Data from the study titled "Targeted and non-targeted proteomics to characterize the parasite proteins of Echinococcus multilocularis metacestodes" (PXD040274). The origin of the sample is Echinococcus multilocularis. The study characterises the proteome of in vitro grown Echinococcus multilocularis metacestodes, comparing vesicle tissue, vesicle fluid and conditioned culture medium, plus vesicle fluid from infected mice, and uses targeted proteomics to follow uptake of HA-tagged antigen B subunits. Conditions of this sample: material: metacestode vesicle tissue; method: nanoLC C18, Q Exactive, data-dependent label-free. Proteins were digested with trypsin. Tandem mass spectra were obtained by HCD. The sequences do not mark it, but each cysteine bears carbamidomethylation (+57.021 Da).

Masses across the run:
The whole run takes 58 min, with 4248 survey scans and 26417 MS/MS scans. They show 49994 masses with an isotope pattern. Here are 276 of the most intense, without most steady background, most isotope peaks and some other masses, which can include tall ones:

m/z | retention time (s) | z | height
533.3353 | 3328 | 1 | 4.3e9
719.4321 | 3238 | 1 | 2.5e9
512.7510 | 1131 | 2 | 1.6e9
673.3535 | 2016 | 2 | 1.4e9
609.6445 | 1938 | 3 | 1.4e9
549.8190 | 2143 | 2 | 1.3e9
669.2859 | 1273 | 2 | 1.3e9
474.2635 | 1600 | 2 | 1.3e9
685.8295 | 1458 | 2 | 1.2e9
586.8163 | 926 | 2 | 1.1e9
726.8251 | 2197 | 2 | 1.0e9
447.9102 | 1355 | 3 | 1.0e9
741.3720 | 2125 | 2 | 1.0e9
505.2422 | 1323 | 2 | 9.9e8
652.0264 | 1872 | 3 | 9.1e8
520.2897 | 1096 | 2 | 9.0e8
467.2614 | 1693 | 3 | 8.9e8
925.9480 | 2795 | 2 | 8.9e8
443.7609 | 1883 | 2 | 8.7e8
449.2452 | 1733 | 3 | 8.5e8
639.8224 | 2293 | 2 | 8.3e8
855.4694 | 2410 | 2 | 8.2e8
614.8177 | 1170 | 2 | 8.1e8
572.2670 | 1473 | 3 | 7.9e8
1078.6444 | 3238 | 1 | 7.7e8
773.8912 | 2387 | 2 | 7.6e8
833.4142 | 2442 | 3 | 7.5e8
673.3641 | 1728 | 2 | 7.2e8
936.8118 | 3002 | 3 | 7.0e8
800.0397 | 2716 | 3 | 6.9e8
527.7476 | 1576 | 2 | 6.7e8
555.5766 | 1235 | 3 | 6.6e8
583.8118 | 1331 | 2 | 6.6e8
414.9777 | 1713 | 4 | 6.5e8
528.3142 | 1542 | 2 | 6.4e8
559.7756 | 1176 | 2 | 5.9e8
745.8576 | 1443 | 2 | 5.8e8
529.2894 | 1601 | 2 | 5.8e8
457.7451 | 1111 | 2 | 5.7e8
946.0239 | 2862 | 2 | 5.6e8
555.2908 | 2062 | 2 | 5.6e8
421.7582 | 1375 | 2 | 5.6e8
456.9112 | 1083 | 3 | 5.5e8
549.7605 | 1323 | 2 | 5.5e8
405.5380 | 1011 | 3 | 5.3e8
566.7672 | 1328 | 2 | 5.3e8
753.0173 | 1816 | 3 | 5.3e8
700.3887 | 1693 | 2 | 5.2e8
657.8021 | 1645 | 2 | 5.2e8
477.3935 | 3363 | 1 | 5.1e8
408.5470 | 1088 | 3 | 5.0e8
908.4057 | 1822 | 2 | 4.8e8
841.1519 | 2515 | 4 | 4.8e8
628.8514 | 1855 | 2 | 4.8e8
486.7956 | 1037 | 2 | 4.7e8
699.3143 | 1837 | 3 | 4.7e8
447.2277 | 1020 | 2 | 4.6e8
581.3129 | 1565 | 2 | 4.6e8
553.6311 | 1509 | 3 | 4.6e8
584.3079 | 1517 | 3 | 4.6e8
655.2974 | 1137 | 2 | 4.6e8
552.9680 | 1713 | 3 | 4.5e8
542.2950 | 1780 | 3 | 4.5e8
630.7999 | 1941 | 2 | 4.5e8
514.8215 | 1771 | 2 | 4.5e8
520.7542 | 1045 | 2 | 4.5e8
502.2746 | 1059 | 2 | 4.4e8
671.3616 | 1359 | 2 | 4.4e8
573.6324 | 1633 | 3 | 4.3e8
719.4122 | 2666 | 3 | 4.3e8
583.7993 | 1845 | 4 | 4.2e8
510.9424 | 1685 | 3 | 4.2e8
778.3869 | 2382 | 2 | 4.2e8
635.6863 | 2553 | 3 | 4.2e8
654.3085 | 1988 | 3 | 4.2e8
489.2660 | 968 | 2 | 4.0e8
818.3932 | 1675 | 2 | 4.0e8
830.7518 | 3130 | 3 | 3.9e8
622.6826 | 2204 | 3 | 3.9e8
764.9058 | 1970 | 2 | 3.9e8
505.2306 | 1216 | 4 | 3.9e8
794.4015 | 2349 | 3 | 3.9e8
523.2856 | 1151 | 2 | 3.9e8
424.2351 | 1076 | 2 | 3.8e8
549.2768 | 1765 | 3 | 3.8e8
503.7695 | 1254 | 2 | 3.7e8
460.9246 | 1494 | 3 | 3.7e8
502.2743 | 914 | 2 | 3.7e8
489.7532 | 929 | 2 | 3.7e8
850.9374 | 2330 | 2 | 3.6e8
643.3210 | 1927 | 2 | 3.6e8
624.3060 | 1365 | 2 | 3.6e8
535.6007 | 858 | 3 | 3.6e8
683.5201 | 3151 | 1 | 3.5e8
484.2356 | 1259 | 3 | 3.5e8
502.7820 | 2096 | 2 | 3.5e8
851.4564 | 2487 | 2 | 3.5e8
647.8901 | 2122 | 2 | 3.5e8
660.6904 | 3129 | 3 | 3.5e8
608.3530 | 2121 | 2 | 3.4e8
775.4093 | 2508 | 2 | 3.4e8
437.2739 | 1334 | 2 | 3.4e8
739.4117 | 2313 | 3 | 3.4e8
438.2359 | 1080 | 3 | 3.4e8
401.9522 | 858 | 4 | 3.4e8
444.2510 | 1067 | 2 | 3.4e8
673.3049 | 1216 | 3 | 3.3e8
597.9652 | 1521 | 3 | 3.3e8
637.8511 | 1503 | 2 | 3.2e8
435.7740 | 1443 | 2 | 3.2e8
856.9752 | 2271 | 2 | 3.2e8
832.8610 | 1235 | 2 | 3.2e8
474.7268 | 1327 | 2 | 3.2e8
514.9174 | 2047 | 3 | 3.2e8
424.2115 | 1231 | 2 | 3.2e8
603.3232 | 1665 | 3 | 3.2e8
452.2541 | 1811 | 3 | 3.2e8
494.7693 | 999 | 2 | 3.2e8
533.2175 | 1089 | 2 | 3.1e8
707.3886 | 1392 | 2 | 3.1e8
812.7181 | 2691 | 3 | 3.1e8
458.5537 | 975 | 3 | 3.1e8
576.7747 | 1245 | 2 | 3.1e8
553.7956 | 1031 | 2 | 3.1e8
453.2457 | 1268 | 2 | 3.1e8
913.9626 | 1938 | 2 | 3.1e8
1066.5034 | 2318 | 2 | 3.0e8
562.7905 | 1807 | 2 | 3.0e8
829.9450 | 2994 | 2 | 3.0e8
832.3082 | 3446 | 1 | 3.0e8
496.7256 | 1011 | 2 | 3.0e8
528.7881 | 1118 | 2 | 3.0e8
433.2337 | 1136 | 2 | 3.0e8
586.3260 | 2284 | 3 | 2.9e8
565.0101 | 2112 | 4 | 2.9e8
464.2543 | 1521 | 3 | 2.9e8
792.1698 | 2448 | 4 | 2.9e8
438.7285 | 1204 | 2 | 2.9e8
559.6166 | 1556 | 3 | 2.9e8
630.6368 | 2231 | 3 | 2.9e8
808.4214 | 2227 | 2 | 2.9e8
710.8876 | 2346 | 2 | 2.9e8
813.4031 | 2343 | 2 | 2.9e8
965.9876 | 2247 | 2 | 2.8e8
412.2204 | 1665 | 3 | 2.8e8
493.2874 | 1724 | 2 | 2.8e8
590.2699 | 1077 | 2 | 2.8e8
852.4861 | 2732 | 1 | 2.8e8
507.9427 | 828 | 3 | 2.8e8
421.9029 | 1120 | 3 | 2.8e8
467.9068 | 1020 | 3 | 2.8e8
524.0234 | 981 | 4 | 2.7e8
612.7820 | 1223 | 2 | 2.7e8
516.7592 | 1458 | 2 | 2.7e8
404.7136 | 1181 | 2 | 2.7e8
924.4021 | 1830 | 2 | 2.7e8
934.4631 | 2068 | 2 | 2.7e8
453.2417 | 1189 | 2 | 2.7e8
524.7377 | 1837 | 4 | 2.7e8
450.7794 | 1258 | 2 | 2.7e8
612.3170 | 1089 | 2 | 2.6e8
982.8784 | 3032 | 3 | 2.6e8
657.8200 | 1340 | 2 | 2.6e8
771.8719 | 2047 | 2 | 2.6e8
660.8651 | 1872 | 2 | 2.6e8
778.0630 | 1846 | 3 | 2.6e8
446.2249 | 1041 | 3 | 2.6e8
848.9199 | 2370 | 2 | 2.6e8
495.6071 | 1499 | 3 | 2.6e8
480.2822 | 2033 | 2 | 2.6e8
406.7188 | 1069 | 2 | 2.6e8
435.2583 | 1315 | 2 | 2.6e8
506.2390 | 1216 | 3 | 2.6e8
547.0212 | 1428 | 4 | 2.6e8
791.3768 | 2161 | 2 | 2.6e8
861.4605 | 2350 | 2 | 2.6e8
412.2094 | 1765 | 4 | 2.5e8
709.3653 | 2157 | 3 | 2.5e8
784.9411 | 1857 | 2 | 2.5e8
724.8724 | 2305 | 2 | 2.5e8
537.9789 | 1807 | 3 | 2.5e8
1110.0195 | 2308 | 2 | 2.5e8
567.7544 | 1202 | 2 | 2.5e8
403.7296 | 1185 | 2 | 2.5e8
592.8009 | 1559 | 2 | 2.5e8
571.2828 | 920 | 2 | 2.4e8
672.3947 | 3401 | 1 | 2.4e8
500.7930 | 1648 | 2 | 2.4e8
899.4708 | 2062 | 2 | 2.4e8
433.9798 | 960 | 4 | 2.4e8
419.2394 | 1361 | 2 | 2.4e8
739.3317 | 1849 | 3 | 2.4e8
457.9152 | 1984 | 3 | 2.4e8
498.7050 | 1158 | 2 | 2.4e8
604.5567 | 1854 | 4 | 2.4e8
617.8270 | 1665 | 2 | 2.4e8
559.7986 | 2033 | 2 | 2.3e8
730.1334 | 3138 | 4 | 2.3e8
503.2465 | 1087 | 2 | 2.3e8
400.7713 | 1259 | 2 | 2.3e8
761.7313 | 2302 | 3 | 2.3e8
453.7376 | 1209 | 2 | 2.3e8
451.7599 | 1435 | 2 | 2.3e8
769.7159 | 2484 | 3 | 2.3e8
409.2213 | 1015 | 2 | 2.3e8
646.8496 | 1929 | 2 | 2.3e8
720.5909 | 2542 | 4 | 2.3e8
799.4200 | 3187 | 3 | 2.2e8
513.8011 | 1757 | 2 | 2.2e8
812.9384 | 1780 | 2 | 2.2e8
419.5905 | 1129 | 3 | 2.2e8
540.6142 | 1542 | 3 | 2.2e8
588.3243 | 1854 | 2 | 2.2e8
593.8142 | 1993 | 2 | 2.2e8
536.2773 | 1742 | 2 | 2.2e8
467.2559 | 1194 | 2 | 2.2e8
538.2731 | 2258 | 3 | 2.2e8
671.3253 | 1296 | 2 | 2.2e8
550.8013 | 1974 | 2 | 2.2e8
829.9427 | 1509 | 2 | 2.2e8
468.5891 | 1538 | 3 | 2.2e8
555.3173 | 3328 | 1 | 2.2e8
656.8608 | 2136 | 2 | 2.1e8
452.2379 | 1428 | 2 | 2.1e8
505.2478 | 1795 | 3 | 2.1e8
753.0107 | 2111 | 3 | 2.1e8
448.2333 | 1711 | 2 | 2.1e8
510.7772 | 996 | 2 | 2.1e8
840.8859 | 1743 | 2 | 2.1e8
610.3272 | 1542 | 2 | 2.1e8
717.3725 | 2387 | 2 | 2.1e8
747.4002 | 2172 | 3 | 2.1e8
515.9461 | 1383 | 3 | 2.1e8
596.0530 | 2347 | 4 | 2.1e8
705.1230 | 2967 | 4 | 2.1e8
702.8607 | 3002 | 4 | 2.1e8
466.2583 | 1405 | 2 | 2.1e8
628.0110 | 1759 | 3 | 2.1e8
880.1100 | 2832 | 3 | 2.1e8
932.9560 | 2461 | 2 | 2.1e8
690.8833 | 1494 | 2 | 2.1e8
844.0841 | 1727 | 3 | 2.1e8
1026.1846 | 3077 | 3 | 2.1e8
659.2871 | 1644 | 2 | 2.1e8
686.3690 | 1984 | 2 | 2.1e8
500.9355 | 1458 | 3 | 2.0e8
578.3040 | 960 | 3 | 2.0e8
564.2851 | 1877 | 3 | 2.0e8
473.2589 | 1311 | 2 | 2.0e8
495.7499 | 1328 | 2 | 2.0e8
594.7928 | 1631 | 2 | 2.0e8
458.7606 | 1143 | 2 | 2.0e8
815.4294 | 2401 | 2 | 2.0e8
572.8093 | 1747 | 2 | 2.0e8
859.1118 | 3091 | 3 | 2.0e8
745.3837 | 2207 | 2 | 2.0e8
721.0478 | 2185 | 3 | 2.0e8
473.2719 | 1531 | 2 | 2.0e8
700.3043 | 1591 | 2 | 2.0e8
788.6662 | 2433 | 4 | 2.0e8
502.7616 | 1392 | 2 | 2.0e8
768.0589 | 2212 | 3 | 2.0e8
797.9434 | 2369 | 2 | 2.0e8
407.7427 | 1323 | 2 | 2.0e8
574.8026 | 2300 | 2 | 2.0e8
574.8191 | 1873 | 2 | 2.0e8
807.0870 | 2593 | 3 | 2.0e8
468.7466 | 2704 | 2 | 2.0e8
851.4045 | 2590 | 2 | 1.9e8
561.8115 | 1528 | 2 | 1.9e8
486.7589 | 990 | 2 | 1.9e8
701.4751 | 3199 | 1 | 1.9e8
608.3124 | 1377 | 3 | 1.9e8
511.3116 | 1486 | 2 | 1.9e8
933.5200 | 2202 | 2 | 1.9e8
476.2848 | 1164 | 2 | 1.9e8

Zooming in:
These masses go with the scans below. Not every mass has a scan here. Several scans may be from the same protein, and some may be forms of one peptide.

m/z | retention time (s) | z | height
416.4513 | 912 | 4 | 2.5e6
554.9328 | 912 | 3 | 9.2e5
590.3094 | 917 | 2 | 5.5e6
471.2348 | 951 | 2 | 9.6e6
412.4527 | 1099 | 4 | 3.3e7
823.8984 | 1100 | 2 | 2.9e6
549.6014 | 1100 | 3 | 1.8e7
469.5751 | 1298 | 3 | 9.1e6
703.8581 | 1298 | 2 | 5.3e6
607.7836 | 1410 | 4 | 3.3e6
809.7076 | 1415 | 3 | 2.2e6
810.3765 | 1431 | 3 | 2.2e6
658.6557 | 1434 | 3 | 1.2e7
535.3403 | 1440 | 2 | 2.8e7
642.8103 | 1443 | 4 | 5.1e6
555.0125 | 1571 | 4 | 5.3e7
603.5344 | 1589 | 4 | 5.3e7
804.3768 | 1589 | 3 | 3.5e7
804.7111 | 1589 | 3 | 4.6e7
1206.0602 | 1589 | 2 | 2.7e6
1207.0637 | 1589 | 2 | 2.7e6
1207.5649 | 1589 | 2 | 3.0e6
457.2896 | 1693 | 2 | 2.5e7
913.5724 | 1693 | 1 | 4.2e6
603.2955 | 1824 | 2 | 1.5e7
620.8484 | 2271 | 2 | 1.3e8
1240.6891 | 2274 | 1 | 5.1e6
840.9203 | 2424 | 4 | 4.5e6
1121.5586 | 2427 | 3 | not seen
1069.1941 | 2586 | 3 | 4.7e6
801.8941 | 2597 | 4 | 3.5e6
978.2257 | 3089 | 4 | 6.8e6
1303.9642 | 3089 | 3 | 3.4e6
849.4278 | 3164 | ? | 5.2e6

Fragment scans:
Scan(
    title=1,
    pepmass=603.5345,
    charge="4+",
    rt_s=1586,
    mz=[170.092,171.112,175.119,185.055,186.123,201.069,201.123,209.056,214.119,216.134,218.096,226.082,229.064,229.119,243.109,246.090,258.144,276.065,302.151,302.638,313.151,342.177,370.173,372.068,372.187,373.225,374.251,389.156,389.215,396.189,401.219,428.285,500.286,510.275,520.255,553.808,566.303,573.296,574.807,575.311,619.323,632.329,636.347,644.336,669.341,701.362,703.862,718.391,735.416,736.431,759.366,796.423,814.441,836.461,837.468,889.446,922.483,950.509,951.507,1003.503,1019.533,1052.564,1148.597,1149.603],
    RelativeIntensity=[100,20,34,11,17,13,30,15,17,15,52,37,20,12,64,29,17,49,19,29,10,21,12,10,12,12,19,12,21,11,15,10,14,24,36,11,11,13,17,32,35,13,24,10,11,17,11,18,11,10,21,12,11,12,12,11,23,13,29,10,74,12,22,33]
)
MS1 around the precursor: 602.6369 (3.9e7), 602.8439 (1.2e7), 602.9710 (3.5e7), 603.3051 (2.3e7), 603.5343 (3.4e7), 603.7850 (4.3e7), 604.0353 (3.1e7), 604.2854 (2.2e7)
Sequence: NMCDIDAGKGDSKPGFVVMNQK
Confidence: 99%
Peak labels: 1019.533 y9 | 218.096 a2 | 520.255 y4 | 619.323 y5 | 246.090 b2 | 510.275 y9++ | 922.483 y8 | 389.215 y3 | 229.064 b2-NH3 | 302.151 int(PGF) | 718.391 y6 | 701.362 y6-NH3 | 258.144 y2-NH3 | 401.219 int(PGFV) | 500.286 int(PGFVV) | 372.187 y3-NH3 | 796.423 y15++ | 669.341 y19+++ | 889.446 y17++ | 703.862 y13++ | 1003.503 y19++

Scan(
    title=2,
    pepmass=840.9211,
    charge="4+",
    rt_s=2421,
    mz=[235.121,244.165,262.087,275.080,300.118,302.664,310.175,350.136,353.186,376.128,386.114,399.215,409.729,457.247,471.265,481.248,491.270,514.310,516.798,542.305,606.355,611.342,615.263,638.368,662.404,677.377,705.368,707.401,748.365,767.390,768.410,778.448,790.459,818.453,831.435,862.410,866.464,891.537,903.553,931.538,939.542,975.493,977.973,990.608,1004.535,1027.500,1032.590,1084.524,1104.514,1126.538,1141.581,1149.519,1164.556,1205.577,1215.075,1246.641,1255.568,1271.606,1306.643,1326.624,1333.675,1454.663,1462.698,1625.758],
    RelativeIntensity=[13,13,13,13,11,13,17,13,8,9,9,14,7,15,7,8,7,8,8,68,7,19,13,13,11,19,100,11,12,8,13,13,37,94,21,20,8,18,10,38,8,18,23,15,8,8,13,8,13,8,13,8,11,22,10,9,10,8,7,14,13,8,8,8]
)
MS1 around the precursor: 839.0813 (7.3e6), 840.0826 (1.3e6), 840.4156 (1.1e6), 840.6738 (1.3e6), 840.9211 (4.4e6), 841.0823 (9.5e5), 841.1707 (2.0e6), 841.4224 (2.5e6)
Sequence: RVTNAYILTCNVSLEYEKTEINSGFFYK with an M+1 precursor
Confidence: 99%
Peak labels: 705.368 b6 | 818.453 b7 | 542.305 b5 | 931.538 b8 | 790.459 a7 | 977.973 y16++ | 1205.577 y10 | 862.410 y7 | 677.377 a6 | 975.493 y8 | 310.175 y2 | 457.247 y3 | 262.087 int(TC) | 1032.590 b9 | 1333.675 y11 | 302.664 y4++ | 275.080 int(CN) | 748.365 y6 | 1164.556 y19++ | 1215.075 y20++ | 376.128 int(TCN) | 516.798 b9++ | 1462.698 y12 | 1271.606 y21++ | 1027.500 y17++ | 1625.758 y13 | 1084.524 y18++ | 353.186 b6++ | 514.310 a5 | 409.729 b7++ | 471.265 b4 | 1306.643 b11

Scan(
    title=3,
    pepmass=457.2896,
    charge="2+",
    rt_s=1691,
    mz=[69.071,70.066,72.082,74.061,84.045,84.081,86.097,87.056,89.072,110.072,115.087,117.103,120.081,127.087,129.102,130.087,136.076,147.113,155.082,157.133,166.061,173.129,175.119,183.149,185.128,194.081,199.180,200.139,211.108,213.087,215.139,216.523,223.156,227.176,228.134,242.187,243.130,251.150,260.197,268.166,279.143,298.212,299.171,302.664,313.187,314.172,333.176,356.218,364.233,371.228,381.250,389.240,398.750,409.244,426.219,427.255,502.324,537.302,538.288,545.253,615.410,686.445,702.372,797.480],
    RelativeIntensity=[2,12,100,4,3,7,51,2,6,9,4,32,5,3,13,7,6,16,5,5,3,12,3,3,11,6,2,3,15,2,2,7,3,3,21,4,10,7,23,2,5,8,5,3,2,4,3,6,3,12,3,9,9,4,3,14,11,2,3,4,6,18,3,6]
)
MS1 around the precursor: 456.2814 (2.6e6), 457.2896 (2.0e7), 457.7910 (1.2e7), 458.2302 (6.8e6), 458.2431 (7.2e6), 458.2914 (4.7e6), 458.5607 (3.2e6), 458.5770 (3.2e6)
Sequence: VQAIIELK
Confidence: 99%
Peak labels: 72.082 imm(V) | 86.097 imm(L/I) | 260.197 y2 | 228.134 b2 | 686.445 y6 | 147.113 y1 | 211.108 b2-NH3 | 427.255 int(AIIE) | 129.102 y1-H2O | 371.228 y3-H2O | 502.324 y4 | 185.128 int(AI) | 398.750 y7-H2O++ | 389.240 y3 | 298.212 int(AII) | 84.081 imm(K-NH3) | 130.087 y1-NH3 | 797.480 y7-NH3 | 615.410 y5 | 356.218 int(IIE) | 157.133 int(AI-CO) | 299.171 b3 | 242.187 y2-H2O | 200.139 a2 | 227.176 int(II) | 84.045 imm(E-H2O) | 313.187 int(QAI) | 199.180 int(II-CO)

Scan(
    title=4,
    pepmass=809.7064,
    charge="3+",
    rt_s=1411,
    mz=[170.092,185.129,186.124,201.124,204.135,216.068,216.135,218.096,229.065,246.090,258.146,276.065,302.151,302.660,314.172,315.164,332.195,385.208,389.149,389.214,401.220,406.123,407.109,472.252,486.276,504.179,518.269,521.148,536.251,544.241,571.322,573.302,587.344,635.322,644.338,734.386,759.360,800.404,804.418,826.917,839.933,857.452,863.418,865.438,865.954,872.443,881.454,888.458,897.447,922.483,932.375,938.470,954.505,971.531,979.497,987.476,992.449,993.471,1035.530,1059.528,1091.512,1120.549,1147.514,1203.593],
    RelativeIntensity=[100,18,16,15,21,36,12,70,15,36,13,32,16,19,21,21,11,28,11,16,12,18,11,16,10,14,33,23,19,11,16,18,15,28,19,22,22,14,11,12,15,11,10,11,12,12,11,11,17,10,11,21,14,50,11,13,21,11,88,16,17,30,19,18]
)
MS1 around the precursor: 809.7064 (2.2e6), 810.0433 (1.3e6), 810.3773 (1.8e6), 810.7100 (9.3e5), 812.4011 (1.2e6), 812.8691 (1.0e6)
Compared with scan 1, this peptide measures about 15.99 Da heavier. Recurring here: that scan's b2 and y3. Shifted by that mass: that scan's y4 to 536.251, y5 to 635.322, y6 to 734.386, y8 to 938.470, y9 to 1035.530.
Sequence: NMCDIDAGKGDSKPGFVVM[Oxidation]NQK
Confidence: 99%
Peak labels: 1035.530 y9 | 218.096 a2 | 971.531 y9-CH4SO | 246.090 b2 | 518.269 y9++ | 635.322 y5 | 521.148 b4 | 734.386 y6 | 938.470 y8 | 536.251 y4 | 406.123 b3 | 1091.512 y20++ | 897.447 y17++ | 389.214 y3 | 571.322 y5-CH4SO | 472.252 y4-CH4SO | 302.151 int(PGF) | 839.933 y16++ | 229.065 b2-NH3 | 504.179 int(CDID) | 258.146 y2-NH3 | 401.220 int(PGFV) | 881.454 y7 | 804.418 y15++ | 407.109 int(MCD) | 389.149 int(CDI)
Probable co-eluting peptide: ALEALKEDDTSLQGK, 2+, precursor 809.42. Ions: 185.129 b2 | 204.135 y2 | 314.172 b3 | 332.195 y3 | 385.208 b4 | 992.449 y9 | 1120.549 y10

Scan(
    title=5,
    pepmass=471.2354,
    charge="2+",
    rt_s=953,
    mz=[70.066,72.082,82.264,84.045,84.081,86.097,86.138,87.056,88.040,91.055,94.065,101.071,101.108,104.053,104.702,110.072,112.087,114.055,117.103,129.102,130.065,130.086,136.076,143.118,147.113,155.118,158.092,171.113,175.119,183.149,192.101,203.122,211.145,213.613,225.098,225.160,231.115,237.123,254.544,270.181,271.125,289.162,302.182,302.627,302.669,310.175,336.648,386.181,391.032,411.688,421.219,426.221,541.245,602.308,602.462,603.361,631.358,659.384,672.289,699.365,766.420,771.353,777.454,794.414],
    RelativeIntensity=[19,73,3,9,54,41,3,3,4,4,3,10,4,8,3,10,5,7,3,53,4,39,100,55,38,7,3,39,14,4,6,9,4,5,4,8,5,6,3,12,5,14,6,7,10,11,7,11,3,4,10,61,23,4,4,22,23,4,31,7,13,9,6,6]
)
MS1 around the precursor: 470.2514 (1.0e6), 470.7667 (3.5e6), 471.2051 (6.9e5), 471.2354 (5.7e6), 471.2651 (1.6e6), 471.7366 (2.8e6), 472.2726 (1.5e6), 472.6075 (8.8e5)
Sequence: GLVMDHGGR
Confidence: 99%
Peak labels: 72.082 imm(V) | 426.221 y4 | 143.118 a2 | 86.097 imm(L/I) | 171.113 b2 | 672.289 y6 | 541.245 y5 | 289.162 y3 | 175.119 y1 | 270.181 b3 | 386.181 y7++ | 110.072 imm(H) | 203.122 int(VM-CO) | 771.353 y7 | 104.053 imm(M) | 336.648 y6++ | 271.125 y5++ | 231.115 int(VM) | 112.087 imm(R-NH3) | 213.613 y4++ | 88.040 imm(D) | 158.092 y1-NH3

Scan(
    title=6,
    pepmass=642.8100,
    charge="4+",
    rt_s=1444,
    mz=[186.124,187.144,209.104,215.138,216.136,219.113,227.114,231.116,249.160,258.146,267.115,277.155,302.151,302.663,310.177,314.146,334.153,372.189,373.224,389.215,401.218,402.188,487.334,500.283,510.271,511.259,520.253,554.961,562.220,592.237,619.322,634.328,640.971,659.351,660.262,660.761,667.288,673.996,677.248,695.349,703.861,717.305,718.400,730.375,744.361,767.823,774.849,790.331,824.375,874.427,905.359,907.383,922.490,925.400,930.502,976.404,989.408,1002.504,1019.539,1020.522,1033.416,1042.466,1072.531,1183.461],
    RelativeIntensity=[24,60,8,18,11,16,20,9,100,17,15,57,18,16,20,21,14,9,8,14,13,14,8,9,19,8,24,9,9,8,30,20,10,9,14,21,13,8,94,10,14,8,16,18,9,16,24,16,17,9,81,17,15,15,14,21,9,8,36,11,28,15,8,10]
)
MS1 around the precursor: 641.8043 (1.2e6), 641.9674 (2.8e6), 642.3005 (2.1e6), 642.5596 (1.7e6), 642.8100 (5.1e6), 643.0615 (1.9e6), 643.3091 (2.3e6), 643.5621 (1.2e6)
Sequence: RNMCDIDAGKGDSKPGFVVMNQK with an M+1 precursor
Confidence: 99%
Peak labels: 677.248 b5 | 905.359 b7 | 1019.539 y9 | 619.322 y5 | 1033.416 b9 | 186.124 int(GK) | 774.849 b14++ | 520.253 y4 | 976.404 b8 | 510.271 y9++ | 302.151 int(PGF) | 258.146 y2-NH3 | 718.400 y6 | 790.331 b6 | 922.490 y8 | 402.188 b3 | 703.861 y13++ | 389.215 y3 | 401.218 int(PGFV) | 667.288 b12++ | 216.136 int(SK) | 695.349 y13-NH3++ | 562.220 b4 | 231.116 int(VM) | 500.283 int(PGFVV) | 554.961 y16+++ | 372.189 y3-NH3 | 1002.504 y9-NH3

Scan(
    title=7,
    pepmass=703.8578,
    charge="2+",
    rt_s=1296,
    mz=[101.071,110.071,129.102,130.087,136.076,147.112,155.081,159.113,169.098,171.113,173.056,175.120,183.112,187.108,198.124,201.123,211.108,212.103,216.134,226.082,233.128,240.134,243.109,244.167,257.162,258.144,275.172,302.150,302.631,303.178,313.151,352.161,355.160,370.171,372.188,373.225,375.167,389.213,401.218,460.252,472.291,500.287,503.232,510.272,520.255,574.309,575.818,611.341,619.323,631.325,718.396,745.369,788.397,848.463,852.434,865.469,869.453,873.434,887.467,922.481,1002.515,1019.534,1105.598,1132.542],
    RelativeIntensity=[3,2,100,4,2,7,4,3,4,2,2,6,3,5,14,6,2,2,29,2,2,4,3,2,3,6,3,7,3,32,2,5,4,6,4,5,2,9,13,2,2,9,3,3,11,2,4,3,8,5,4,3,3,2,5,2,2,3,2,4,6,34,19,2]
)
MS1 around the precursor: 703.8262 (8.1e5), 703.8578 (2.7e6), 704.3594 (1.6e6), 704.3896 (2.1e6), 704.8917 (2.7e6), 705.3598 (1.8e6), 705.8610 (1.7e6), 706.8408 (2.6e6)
Compared with scan 1, this peptide measures about 1004.41 Da lighter. The peaks in common include scan 1's y3, y4, y5, y6, y8, y9 and y9++.
Sequence: GDSKPGFVVMNQK
Confidence: 99%
Peak labels: 129.102 y1-H2O | 1019.534 y9 | 401.218 int(PGFV) | 520.255 y4 | 389.213 y3 | 500.287 int(PGFVV) | 619.323 y5 | 302.150 int(PGF) | 147.112 y1 | 370.171 b4-H2O | 258.144 y2-NH3 | 1002.515 y9-NH3 | 631.325 int(PGFVVM) | 922.481 y8 | 130.087 y1-NH3 | 372.188 y3-NH3 | 718.396 y6 | 510.272 y9++ | 101.071 imm(Q) | 788.397 b8 | 503.232 y4-NH3 | 257.162 y2-H2O | 275.172 y2 | 865.469 y7 | 869.453 b9-H2O | 173.056 b2 | 887.467 b9 | 1132.542 b11

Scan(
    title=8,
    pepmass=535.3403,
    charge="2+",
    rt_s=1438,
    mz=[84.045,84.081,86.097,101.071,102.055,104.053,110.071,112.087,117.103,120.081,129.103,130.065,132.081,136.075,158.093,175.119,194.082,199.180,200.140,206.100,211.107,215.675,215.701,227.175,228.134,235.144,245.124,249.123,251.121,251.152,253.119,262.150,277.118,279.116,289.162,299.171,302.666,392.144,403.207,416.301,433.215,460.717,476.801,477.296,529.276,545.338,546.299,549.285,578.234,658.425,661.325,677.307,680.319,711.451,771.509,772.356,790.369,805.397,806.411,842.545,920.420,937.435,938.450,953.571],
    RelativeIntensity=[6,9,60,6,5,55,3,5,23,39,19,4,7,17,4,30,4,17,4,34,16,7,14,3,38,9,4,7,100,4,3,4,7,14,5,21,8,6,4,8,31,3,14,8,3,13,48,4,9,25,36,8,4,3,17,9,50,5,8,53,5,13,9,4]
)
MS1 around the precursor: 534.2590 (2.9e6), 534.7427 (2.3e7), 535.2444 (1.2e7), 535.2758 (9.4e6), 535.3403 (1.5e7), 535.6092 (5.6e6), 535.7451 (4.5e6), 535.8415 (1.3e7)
Compared with scan 3, the neutral mass is about 156.10 Da heavier. Recurring here: scan 3's b2 and b3. Shifted by that mass: scan 3's y2 to 416.301 (y3 here), y3 to 545.338 (y4 here), y4 to 658.425 (y5 here), y5 to 771.509 (y6 here), y6 to 842.545 (y7 here).
Sequence: VQAIIELKR
Confidence: 99%
Peak labels: 86.097 imm(L/I) | 842.545 y7 | 228.134 b2 | 175.119 y1 | 658.425 y5 | 299.171 b3 | 771.509 y6 | 211.107 b2-NH3 | 476.801 y8-H2O++ | 545.338 y4 | 84.081 imm(K-NH3) | 416.301 y3 | 477.296 y8-NH3++ | 84.045 imm(E-H2O) | 101.071 imm(Q) | 112.087 imm(R-NH3) | 102.055 imm(E) | 158.093 y1-NH3 | 953.571 y8-NH3 | 200.140 a2
Probable co-eluting peptide: MFEDLGNSR, 2+, precursor 534.74. Ions: 262.150 y2 | 279.116 b2 | 433.215 y4 | 546.299 y5 | 661.325 y6 | 790.369 y7 | 937.435 y8

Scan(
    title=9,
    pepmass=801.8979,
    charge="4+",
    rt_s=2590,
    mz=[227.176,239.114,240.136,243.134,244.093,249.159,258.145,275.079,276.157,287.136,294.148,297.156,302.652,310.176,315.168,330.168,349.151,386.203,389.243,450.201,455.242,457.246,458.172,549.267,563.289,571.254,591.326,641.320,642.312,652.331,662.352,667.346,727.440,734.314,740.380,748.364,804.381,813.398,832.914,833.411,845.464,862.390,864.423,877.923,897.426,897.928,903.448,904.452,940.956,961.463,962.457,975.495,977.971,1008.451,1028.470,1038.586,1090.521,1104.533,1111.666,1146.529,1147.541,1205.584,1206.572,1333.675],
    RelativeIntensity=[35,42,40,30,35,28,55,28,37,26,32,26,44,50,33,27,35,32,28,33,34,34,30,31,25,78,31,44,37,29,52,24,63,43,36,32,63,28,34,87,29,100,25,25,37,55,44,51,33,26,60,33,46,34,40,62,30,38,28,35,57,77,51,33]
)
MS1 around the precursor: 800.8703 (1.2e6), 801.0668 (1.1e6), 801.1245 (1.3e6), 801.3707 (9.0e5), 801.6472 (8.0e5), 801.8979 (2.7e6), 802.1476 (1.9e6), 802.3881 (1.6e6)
Sequence: VTNAYILTCNVSLEYEKTEINSGFFYK with an M+1 precursor
Confidence: 98%
Peak labels: 1205.584 y10 | 804.381 y13-H2O++ | 662.352 b6 | 1206.572 y20-NH3++ | 310.176 y2 | 977.971 y16++ | 1104.533 y9 | 349.151 int(NAY) | 457.246 y3 | 450.201 int(TNAY) | 315.168 b3 | 975.495 y8 | 1333.675 y11 | 386.203 b4 | 294.148 y4-NH3++ | 748.364 y6 | 549.267 b5 | 652.331 y16+++ | 813.398 y13++ | 330.168 int(SLE) | 287.136 int(TNA) | 297.156 b3-H2O | 877.923 y14++ | 667.346 y11++

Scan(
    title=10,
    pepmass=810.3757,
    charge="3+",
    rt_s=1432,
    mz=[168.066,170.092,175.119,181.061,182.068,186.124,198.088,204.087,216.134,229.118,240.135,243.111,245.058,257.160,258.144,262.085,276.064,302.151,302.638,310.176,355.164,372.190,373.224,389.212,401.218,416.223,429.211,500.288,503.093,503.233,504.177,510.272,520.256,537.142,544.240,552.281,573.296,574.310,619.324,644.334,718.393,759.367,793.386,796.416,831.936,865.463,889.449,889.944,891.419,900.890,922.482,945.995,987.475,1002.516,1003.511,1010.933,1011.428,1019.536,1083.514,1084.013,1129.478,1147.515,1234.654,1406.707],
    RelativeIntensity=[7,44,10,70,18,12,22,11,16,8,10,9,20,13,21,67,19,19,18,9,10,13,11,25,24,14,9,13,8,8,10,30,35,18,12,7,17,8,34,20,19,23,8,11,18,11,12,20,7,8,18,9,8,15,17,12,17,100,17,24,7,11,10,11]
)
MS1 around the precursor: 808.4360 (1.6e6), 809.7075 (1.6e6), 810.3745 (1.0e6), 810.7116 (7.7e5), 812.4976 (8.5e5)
Sequence: NM[Oxidation]CDIDAGKGDSKPGFVVMNQK with an M+2 precursor
Confidence: 99%
Peak labels: 1019.536 y9 | 262.085 b2 | 520.256 y4 | 619.324 y5 | 510.272 y9++ | 389.212 y3 | 1084.013 y20++ isotope | 401.218 int(PGFV) | 198.088 b2-CH4SO | 258.144 y2-NH3 | 245.058 b2-NH3 | 889.944 y17++ isotope | 302.151 int(PGF) | 718.393 y6 | 276.064 int(CD) | 537.142 b4 | 831.936 y16++ | 922.482 y8 | 1003.511 y19++ | 1083.514 y20++ | 216.134 int(SK) | 1002.516 y9-NH3 | 257.160 y2-H2O | 372.190 y3-NH3 | 500.288 int(PGFVV) | 889.449 y17++ | 186.124 int(GK) | 796.416 y15++ | 865.463 y7 | 1406.707 y13 | 1234.654 y11 | 504.177 int(CDID) | 243.111 int(NQ) | 945.995 y18++ | 503.233 y4-NH3 | 229.118 int(DI)

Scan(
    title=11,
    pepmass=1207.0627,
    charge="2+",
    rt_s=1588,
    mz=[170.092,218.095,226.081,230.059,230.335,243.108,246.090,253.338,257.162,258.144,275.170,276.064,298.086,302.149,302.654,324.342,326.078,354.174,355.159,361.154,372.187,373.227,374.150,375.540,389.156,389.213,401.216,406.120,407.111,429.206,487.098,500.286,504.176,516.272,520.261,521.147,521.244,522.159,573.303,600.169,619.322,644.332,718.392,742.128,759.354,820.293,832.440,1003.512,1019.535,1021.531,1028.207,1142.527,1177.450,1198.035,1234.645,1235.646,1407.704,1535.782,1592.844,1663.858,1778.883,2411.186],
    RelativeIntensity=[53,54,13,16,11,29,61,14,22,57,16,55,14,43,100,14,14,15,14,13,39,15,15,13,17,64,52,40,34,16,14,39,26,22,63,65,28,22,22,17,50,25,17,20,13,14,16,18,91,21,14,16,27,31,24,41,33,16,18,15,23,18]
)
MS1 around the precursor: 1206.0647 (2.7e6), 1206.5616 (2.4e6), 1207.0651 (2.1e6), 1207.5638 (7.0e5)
Sequence: NMCDIDAGKGDSKPGFVVMNQK with an M+2 precursor
Confidence: 99%
Peak labels: 1019.535 y9 | 521.147 b4 | 389.213 y3 | 520.261 y4 | 246.090 b2 | 258.144 y2-NH3 | 218.095 a2 | 401.216 int(PGFV) | 619.322 y5 | 302.149 int(PGF) | 1235.646 y11 isotope | 406.120 b3 | 372.187 y3-NH3 | 500.286 int(PGFVV) | 1177.450 b11 | 504.176 int(CDID) | 1234.645 y11 | 257.162 y2-H2O | 1003.512 y19++ | 718.392 y6 | 275.170 y2 | 374.150 int(MNQ) | 820.293 b7

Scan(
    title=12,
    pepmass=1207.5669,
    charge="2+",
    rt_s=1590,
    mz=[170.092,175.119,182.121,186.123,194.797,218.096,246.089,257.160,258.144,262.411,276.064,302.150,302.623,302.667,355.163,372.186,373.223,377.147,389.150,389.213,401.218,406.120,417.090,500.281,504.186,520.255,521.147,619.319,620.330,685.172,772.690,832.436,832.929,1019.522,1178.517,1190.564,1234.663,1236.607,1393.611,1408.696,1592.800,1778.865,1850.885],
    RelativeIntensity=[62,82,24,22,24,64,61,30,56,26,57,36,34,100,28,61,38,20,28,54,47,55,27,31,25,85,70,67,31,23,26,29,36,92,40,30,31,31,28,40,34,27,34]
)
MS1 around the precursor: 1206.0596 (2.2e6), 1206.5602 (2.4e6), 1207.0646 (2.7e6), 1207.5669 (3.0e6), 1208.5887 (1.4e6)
Sequence: NMCDIDAGKGDSKPGFVVMNQK with an M+3 precursor
Confidence: 90%
Peak labels: 1019.522 y9 | 520.255 y4 | 521.147 b4 | 619.319 y5 | 218.096 a2 | 372.186 y3-NH3 | 246.089 b2 | 258.144 y2-NH3 | 406.120 b3 | 389.213 y3 | 401.218 int(PGFV) | 302.150 int(PGF) | 1234.663 y11 | 257.160 y2-H2O | 389.150 int(CDI)

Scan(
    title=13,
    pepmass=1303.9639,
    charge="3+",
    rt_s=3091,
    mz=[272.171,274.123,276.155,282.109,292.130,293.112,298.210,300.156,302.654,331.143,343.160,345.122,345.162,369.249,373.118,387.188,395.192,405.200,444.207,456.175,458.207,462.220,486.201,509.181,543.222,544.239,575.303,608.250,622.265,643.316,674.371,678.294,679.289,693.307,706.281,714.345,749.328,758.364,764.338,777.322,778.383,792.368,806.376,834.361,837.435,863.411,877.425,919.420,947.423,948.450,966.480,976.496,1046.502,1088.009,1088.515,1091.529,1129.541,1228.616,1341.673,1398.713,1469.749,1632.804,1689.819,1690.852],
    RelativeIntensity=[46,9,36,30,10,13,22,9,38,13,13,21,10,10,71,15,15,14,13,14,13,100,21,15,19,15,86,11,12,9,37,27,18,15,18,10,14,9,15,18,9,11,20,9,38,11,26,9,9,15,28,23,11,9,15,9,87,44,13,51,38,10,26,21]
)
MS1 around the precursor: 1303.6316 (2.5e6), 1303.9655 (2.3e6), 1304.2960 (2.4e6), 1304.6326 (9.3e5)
Sequence: LALACGGYAVNSLNDLTPDCLGYAGLVYEYVLGEEK with an M+2 precursor
Confidence: 60%
Not ruled out: LALACGGYAVN[Deamidated]SLNDLTPDCLGYAGLVYEYVLGEEK with an M+1 precursor [30%]; LALACGGYAVNSLN[Deamidated]DLTPDCLGYAGLVYEYVLGEEK with an M+1 precursor [10%]
Peak labels, taking the likeliest candidate: 462.220 y4 | 1129.541 y9 | 575.303 y5 | 373.118 int(PDC) | 1398.713 y12 | 1228.616 y10 | 1469.749 y13 | 837.435 y7 | 674.371 y6 | 276.155 y2 | 966.480 y8 | 1689.819 y15 | 877.425 b9 | 976.496 b10 | 298.210 b3 | 486.201 int(PDCL) | 806.376 b8 | 543.222 int(PDCLG) | 387.188 y3-H2O | 1088.515 y19++ isotope | 405.200 y3 | 456.175 int(YEY) | 444.207 y4-H2O | 343.160 int(LND) | 293.112 int(YE) | 331.143 int(CLG) | 369.249 b4 | 292.130 int(GYA) | 1632.804 b16 | 643.316 b7 | 1088.009 y19++ | 274.123 int(CL) | 300.156 int(LGE)

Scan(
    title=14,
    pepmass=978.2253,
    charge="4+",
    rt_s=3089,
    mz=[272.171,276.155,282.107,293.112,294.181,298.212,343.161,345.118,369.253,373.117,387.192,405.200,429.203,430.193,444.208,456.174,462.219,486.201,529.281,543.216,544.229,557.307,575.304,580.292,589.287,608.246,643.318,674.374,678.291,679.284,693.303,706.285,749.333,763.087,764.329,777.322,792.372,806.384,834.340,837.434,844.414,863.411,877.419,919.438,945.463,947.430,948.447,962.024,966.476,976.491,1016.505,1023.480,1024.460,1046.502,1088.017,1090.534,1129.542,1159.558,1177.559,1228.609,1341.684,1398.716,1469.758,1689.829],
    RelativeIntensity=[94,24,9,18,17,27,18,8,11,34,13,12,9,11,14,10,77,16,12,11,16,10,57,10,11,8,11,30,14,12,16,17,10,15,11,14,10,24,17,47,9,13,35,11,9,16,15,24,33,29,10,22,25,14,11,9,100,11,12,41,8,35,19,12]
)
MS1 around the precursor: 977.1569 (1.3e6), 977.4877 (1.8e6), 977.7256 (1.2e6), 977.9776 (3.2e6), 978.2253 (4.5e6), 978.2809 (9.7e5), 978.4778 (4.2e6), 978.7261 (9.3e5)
Sequence: LALACGGYAVNSLNDLTPDCLGYAGLVYEYVLGEEK with an M+2 precursor
Confidence: 90%
Not ruled out: LALACGGYAVNSLN[Deamidated]DLTPDCLGYAGLVYEYVLGEEK with an M+1 precursor [5%]
Peak labels, taking the likeliest candidate: 1129.542 y9 | 462.219 y4 | 575.304 y5 | 837.434 y7 | 1228.609 y10 | 877.419 b9 | 1398.716 y12 | 373.117 int(PDC) | 966.476 y8 | 674.374 y6 | 976.491 b10 | 298.212 b3 | 276.155 y2 | 806.384 b8 | 1469.758 y13 | 343.161 int(LND) | 293.112 int(YE) | 706.285 int(PDCLGY) | 486.201 int(PDCL) | 444.208 y4-H2O | 387.192 y3-H2O | 1689.829 y15 | 1177.559 b12 | 529.281 b5 | 405.200 y3 | 369.253 b4 | 643.318 b7 | 1159.558 b12-H2O | 1088.017 y19++ | 430.193 int(SLND) | 456.174 int(YEY) | 1090.534 b11 | 1341.684 y11

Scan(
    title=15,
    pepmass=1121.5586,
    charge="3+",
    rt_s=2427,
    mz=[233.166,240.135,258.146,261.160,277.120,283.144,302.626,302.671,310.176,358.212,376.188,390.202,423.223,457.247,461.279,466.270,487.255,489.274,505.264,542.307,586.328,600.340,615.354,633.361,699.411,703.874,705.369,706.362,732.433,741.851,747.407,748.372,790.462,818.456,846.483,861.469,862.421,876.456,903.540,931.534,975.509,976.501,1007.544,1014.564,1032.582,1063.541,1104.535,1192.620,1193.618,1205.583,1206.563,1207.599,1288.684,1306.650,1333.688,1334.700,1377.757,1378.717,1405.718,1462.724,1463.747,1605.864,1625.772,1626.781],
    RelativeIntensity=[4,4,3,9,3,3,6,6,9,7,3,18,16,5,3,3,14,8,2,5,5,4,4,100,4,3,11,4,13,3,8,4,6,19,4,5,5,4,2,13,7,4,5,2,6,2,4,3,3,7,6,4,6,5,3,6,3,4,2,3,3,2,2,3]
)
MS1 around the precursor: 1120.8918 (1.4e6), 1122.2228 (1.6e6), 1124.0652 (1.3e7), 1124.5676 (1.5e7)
Sequence: RVTNAYILTCNVSLEYEKTEINSGFFYK with an M+3 precursor
Confidence: 99%
Peak labels: 818.456 b7 | 931.534 b8 | 705.369 b6 | 310.176 y2 | 1205.583 y10 | 975.509 y8 | 1206.563 y20-NH3++ | 1032.582 b9 | 1334.700 y11 isotope | 790.462 a7 | 862.421 y7 | 542.307 b5 | 457.247 y3 | 1306.650 b11 | 1104.535 y9 | 748.372 y6 | 1333.688 y11 | 1193.618 b10 isotope | 461.279 int(AYIL) | 1626.781 y13 isotope | 466.270 b8++ | 1462.724 y12 | 1192.620 b10 | 903.540 a8 | 1405.718 b12 | 1625.772 y13 | 1605.864 b14 | 1014.564 b9-H2O

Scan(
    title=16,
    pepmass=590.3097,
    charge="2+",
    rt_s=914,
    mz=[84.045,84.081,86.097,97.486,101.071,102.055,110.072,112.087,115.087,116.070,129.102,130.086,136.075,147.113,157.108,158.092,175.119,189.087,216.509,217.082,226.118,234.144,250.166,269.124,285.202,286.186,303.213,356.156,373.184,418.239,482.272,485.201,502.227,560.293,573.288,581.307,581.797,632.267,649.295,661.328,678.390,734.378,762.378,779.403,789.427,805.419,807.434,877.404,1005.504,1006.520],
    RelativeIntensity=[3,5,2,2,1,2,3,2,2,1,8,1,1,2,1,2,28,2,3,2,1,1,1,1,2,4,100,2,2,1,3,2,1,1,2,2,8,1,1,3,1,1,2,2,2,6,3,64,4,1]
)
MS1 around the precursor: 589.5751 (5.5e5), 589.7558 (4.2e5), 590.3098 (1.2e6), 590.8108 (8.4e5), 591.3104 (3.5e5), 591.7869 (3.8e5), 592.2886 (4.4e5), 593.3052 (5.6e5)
Sequence: SEREFIDKR
Confidence: 99%
Peak labels: 303.213 y2 | 877.404 b7 | 175.119 y1 | 581.797 precursor-NH3++ | 84.081 imm(K-NH3) | 1005.504 b8 | 286.186 y2-NH3 | 807.434 y6 | 482.272 y7++ | 84.045 imm(E-H2O) | 86.097 imm(L/I) | 217.082 b2 | 189.087 a2 | 373.184 b3 | 112.087 imm(R-NH3) | 581.307 precursor-H2O++ | 485.201 b4-NH3 | 762.378 b6 | 285.202 y2-H2O | 789.427 y6-H2O | 102.055 imm(E) | 356.156 b3-NH3 | 158.092 y1-NH3 | 678.390 y5 | 734.378 a6 | 632.267 b5-NH3 | 649.295 b5 | 502.227 b4 | 418.239 y3 | 157.108 y1-H2O

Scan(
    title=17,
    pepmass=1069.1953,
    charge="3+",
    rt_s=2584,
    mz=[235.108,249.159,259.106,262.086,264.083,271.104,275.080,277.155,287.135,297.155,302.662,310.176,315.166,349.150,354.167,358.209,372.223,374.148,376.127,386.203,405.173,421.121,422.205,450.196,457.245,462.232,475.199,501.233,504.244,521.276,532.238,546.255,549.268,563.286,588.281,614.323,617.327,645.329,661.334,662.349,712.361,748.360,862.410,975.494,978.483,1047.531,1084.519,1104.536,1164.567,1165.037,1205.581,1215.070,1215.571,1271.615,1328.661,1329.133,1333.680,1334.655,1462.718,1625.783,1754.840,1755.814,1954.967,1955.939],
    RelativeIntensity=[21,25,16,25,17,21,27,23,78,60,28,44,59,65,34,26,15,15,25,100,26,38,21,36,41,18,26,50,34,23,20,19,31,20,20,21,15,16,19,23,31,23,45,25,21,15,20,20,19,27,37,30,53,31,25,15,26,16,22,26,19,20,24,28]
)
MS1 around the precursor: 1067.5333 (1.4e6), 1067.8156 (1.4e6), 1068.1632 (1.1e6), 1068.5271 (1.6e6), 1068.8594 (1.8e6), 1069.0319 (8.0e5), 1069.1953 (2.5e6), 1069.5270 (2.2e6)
Sequence: VTNAYILTCNVSLEYEKTEINSGFFYK with an M+2 precursor
Confidence: 98%
Peak labels: 386.203 b4 | 287.135 int(TNA) | 349.150 int(NAY) | 297.155 b3-H2O | 315.166 b3 | 1215.571 y20++ isotope | 862.410 y7 | 310.176 y2 | 457.245 y3 | 1205.581 y10 | 450.196 int(TNAY) | 549.268 b5 | 1271.615 y21++ | 1215.070 y20++ | 302.662 y4++ | 275.080 int(CN) | 1625.783 y13 | 475.199 int(TCNV) | 1333.680 y11 | 358.209 a4 | 975.494 y8 | 249.159 int(YI-CO) | 262.086 int(TC) | 376.127 int(TCN) | 277.155 int(YI) | 662.349 b6 | 748.360 y6 | 1462.718 y12 | 235.108 int(AY) | 532.238 b5-NH3 | 1104.536 y9 | 1754.840 y14 | 661.334 y5 | 462.232 int(NAYI) | 645.329 b6-NH3 | 259.106 int(NSG) | 374.148 int(CNV)

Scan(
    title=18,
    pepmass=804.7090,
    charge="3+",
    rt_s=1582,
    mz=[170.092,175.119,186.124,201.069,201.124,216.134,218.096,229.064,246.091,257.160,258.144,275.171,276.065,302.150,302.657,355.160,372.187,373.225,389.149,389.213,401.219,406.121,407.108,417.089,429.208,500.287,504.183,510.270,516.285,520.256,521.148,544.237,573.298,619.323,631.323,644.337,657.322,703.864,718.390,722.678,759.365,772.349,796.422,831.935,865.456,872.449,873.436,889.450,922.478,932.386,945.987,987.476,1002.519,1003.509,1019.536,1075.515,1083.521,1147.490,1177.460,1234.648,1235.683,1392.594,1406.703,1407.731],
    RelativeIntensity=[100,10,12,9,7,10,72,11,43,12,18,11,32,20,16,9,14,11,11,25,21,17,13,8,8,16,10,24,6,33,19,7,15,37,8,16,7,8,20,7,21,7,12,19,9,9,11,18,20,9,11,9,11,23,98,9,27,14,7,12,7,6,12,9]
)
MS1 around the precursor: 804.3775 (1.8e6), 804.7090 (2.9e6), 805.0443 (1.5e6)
Sequence: NMCDIDAGKGDSKPGFVVMNQK with an M+1 precursor
Confidence: 99%
Peak labels: 1019.536 y9 | 218.096 a2 | 246.091 b2 | 619.323 y5 | 520.256 y4 | 276.065 int(CD) | 1083.521 y20++ | 389.213 y3 | 510.270 y9++ | 1003.509 y19++ | 401.219 int(PGFV) | 922.478 y8 | 302.150 int(PGF) | 718.390 y6 | 521.148 b4 | 831.935 y16++ | 258.144 y2-NH3 | 889.450 y17++ | 406.121 b3 | 500.287 int(PGFVV) | 372.187 y3-NH3 | 407.108 int(MCD) | 186.124 int(GK) | 1406.703 y13 | 796.422 y15++ | 257.160 y2-H2O | 1234.648 y11 | 1002.519 y9-NH3 | 229.064 b2-NH3 | 389.149 int(CDI) | 275.171 y2 | 945.987 y18++ | 216.134 int(SK) | 865.456 y7 | 631.323 int(PGFVVM) | 703.864 y13++ | 1177.460 b11 | 722.678 y20+++ | 1392.594 b13

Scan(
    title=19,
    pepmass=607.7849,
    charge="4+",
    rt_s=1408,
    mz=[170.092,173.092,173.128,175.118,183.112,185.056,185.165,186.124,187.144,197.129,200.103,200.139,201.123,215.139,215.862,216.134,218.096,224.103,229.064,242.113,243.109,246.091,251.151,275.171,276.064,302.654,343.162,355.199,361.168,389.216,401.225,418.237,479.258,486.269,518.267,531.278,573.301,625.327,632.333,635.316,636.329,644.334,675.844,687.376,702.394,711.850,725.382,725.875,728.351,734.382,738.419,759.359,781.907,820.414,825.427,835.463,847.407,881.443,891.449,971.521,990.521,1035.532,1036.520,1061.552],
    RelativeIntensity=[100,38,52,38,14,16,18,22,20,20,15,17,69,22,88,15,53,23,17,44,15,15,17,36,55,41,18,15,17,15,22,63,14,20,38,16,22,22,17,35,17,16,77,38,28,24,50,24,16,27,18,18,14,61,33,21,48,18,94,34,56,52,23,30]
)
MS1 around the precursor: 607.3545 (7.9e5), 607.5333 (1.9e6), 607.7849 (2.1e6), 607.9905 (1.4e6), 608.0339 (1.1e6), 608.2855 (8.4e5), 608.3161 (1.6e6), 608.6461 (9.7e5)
Sequence: NMCDIDAGKGDSKPGFVVM[Oxidation]NQK with an M+1 precursor
Confidence: 90%
Peak labels: 218.096 a2 | 1035.532 y9 | 518.267 y9++ | 275.171 y2 | 635.316 y5 | 734.382 y6 | 711.850 y13++ | 486.269 y9-CH4SO++ | 881.443 y7 | 636.329 y18+++ | 229.064 b2-NH3 | 246.091 b2 | 389.216 y3

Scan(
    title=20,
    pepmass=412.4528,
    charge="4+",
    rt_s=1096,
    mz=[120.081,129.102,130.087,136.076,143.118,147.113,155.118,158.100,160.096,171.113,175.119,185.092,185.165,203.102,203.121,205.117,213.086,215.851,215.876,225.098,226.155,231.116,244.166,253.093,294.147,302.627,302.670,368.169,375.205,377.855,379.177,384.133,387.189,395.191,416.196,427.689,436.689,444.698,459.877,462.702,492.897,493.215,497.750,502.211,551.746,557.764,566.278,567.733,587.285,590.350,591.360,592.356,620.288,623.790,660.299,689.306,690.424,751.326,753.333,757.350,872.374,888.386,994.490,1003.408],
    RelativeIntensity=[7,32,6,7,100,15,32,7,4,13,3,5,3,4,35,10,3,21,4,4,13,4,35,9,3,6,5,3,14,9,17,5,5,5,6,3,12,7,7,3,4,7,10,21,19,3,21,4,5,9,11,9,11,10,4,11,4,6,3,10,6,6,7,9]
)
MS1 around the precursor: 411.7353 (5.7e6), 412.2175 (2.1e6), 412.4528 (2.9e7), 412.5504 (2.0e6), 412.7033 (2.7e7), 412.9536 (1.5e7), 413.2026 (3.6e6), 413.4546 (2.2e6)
Relative to scan 5, this peptide measures about 705.33 Da heavier. The peaks in common include that scan's b2. Shifted by that mass, divided by the ion's charge: that scan's y3 to 994.490 (y9 here), y4++ to 566.278 (y10++ here), y5++ to 623.790 (y11++ here), y6++ to 689.306 (y12++ here).
Sequence: GLVMDHGGRHPDMPK
Confidence: 99%
Peak labels: 143.118 a2 | 244.166 y2 | 129.102 y1-H2O | 566.278 y10++ | 147.113 y1 | 375.205 y3 | 226.155 y2-H2O | 171.113 b2 | 689.306 y12++ | 497.750 y9++ | 623.790 y11++ | 377.855 y10+++ | 459.877 y12+++ | 994.490 y9 | 416.196 y11+++ | 130.087 y1-NH3 | 384.133 int(MDH) | 587.285 y5 | 492.897 y13+++ | 557.764 y10-NH3++ | 294.147 y5++

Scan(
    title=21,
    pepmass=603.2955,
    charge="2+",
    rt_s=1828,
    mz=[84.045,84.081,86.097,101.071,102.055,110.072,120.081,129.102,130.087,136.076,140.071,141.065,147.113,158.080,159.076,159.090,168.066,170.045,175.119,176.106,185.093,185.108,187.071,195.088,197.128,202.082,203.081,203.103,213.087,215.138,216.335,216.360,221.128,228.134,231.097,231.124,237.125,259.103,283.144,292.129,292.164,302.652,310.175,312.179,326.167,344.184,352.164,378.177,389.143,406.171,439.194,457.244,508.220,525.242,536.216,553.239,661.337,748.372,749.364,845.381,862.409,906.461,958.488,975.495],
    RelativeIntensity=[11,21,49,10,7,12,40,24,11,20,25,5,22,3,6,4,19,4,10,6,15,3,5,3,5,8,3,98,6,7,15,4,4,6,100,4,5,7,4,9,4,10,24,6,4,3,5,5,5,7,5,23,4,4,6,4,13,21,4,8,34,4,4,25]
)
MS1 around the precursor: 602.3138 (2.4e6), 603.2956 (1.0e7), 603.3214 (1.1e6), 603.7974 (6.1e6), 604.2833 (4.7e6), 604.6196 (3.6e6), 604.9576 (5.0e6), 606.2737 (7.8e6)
Sequence: TEINSGFFYK
Confidence: 99%
Peak labels: 231.097 b2 | 203.103 a2 | 86.097 imm(L/I) | 120.081 imm(F) | 862.409 y7 | 975.495 y8 | 129.102 y1-H2O | 310.175 y2 | 457.244 y3 | 147.113 y1 | 748.372 y6 | 84.081 imm(K-NH3) | 136.076 imm(Y) | 661.337 y5 | 130.087 y1-NH3 | 84.045 imm(E-H2O) | 292.129 int(SGF) | 845.381 y7-NH3 | 202.082 int(NS) | 406.171 int(NSGF) | 259.103 int(NSG) | 102.055 imm(E) | 228.134 int(IN) | 213.087 b2-H2O | 439.194 int(SGFF) | 352.164 int(GFF) | 292.164 y2-H2O | 326.167 b3-H2O | 344.184 b3

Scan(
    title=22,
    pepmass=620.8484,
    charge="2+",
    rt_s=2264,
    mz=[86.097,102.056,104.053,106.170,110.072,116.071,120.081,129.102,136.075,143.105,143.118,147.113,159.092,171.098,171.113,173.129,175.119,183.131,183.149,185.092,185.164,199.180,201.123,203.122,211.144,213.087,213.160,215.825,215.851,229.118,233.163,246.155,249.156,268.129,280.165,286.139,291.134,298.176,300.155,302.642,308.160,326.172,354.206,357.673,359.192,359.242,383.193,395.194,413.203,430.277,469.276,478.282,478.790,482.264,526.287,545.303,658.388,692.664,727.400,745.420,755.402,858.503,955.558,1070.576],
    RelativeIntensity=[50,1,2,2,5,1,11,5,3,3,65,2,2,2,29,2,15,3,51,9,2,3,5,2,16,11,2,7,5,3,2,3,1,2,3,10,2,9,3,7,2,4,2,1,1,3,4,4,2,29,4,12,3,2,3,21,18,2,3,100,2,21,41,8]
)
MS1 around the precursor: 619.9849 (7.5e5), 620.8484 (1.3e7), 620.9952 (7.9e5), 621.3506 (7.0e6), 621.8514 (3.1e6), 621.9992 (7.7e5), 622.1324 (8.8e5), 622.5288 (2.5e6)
Sequence: GIDPISLDALAR
Confidence: 99%
Peak labels: 745.420 y7 | 143.118 a2 | 183.149 int(PI-CO) | 86.097 imm(L/I) | 955.558 y9 | 430.277 y4 | 171.113 b2 | 858.503 y8 | 545.303 y5 | 658.388 y6 | 211.144 int(PI) | 175.119 y1 | 478.282 y9++ | 213.087 int(DP) | 286.139 b3 | 185.092 int(DP-CO) | 298.176 int(PIS) | 1070.576 y10 | 201.123 int(IS) | 469.276 y9-H2O++ | 383.193 b4 | 326.172 int(IDP) | 246.155 y2 | 359.242 y3 | 280.165 int(PIS-H2O) | 229.118 int(ID) | 526.287 int(PISLD) | 300.155 int(LDA) | 268.129 b3-H2O | 413.203 int(DPIS) | 173.129 int(IS-CO)

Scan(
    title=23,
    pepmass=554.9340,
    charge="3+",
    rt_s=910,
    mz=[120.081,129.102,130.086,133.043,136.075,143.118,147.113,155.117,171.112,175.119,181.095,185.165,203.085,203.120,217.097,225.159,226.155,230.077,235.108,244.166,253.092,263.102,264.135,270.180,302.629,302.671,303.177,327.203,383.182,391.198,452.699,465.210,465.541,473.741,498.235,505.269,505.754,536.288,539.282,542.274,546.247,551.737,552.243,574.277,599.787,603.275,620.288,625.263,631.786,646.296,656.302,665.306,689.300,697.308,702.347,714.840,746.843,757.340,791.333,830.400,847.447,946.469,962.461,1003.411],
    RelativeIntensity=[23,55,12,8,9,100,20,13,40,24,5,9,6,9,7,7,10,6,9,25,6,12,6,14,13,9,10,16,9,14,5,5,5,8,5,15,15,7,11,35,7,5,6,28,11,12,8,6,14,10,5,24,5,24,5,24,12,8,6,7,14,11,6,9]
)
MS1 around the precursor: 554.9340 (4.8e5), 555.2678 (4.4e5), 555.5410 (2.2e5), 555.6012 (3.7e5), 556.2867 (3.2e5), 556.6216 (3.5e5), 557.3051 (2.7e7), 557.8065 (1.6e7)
Against scan 20, the neutral mass is about 16.00 Da heavier. Recurring here: scan 20's b2, y1 and y2. Moved by the same mass, divided by the ion's charge: that scan's y3 to 391.198, y5 to 603.275, y9++ to 505.754, y10++ to 574.277, y11++ to 631.786.
Sequence: GLVMDHGGRHPDM[Oxidation]PK
Confidence: 99%
Peak labels: 143.118 a2 | 129.102 y1-H2O | 171.112 b2 | 542.274 y10-CH4SO++ | 574.277 y10++ | 244.166 y2 | 697.308 y12++ | 714.840 y13-CH4SO++ | 665.306 y12-CH4SO++ | 147.113 y1 | 327.203 y3-CH4SO | 505.754 y9++ | 631.786 y11++ | 270.180 b3 | 391.198 y3 | 746.843 y13++ | 130.086 y1-NH3 | 603.275 y5 | 539.282 y5-CH4SO | 599.787 y11-CH4SO++ | 226.155 y2-H2O | 465.541 y12+++ isotope | 465.210 y12+++ | 498.235 b5-H2O

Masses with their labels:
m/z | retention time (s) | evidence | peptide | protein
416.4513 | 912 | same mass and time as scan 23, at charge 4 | GLVMDHGGRHPDM[Oxidation]PK | T complex protein 1 subunit zeta (A0A077RCZ4)
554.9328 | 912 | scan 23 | GLVMDHGGRHPDM[Oxidation]PK | T complex protein 1 subunit zeta (A0A077RCZ4)
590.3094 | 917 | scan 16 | SEREFIDKR | T complex protein 1 subunit zeta (A0A077RCZ4)
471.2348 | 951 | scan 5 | GLVMDHGGR | T complex protein 1 subunit zeta (A0A077RCZ4)
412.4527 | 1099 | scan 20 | GLVMDHGGRHPDMPK | T complex protein 1 subunit zeta (A0A077RCZ4)
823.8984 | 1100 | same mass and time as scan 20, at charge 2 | GLVMDHGGRHPDMPK | T complex protein 1 subunit zeta (A0A077RCZ4)
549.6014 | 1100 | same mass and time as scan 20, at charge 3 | GLVMDHGGRHPDMPK | T complex protein 1 subunit zeta (A0A077RCZ4)
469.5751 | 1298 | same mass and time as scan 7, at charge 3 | GDSKPGFVVMNQK | T complex protein 1 subunit zeta (A0A077RCZ4)
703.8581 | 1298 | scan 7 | GDSKPGFVVMNQK | T complex protein 1 subunit zeta (A0A077RCZ4)
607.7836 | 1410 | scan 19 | NMCDIDAGKGDSKPGFVVM[Oxidation]NQK with an M+1 precursor | T complex protein 1 subunit zeta (A0A077RCZ4)
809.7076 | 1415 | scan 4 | NMCDIDAGKGDSKPGFVVM[Oxidation]NQK | T complex protein 1 subunit zeta (A0A077RCZ4)
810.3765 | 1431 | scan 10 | NM[Oxidation]CDIDAGKGDSKPGFVVMNQK with an M+2 precursor | T complex protein 1 subunit zeta (A0A077RCZ4)
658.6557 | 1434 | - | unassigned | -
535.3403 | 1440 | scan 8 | VQAIIELKR | T complex protein 1 subunit zeta (A0A077RCZ4)
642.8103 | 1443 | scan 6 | RNMCDIDAGKGDSKPGFVVMNQK with an M+1 precursor | T complex protein 1 subunit zeta (A0A077RCZ4)
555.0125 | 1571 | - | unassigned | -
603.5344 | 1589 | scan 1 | NMCDIDAGKGDSKPGFVVMNQK | T complex protein 1 subunit zeta (A0A077RCZ4)
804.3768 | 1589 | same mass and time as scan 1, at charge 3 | NMCDIDAGKGDSKPGFVVMNQK | T complex protein 1 subunit zeta (A0A077RCZ4)
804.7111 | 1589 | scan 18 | NMCDIDAGKGDSKPGFVVMNQK with an M+1 precursor | T complex protein 1 subunit zeta (A0A077RCZ4)
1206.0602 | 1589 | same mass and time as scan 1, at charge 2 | NMCDIDAGKGDSKPGFVVMNQK | T complex protein 1 subunit zeta (A0A077RCZ4)
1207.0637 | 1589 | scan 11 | NMCDIDAGKGDSKPGFVVMNQK with an M+2 precursor | T complex protein 1 subunit zeta (A0A077RCZ4)
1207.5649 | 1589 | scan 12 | NMCDIDAGKGDSKPGFVVMNQK with an M+3 precursor | T complex protein 1 subunit zeta (A0A077RCZ4)
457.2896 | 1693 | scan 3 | VQAIIELK | T complex protein 1 subunit zeta (A0A077RCZ4)
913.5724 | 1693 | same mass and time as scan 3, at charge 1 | VQAIIELK | T complex protein 1 subunit zeta (A0A077RCZ4)
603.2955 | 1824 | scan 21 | TEINSGFFYK | T complex protein 1 subunit zeta (A0A077RCZ4)
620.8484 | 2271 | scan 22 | GIDPISLDALAR | T complex protein 1 subunit zeta (A0A077RCZ4)
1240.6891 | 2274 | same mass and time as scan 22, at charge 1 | GIDPISLDALAR | T complex protein 1 subunit zeta (A0A077RCZ4)
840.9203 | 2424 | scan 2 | RVTNAYILTCNVSLEYEKTEINSGFFYK with an M+1 precursor | T complex protein 1 subunit zeta (A0A077RCZ4)
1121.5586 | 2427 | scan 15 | RVTNAYILTCNVSLEYEKTEINSGFFYK with an M+3 precursor | T complex protein 1 subunit zeta (A0A077RCZ4)
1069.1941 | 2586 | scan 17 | VTNAYILTCNVSLEYEKTEINSGFFYK with an M+2 precursor | T complex protein 1 subunit zeta (A0A077RCZ4)
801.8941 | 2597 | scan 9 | VTNAYILTCNVSLEYEKTEINSGFFYK with an M+1 precursor | T complex protein 1 subunit zeta (A0A077RCZ4)
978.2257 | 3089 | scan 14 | LALACGGYAVNSLNDLTPDCLGYAGLVYEYVLGEEK with an M+2 precursor | T complex protein 1 subunit zeta (A0A077RCZ4)
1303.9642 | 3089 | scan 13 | LALACGGYAVNSLNDLTPDCLGYAGLVYEYVLGEEK with an M+2 precursor (uncertain) | T complex protein 1 subunit zeta (A0A077RCZ4)
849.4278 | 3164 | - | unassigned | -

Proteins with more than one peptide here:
- Scans 1, 2, 3, 4, 5, 6, 7, 8, 9, 10, 11, 12, 13, 14, 15, 16, 17, 18, 19, 20, 21, 22 and 23: 13 peptides of T complex protein 1 subunit zeta (EmuJ_000140900, A0A077RCZ4). These scans cover residues 212-254, 265-316 and 333-368 of its 547 residues.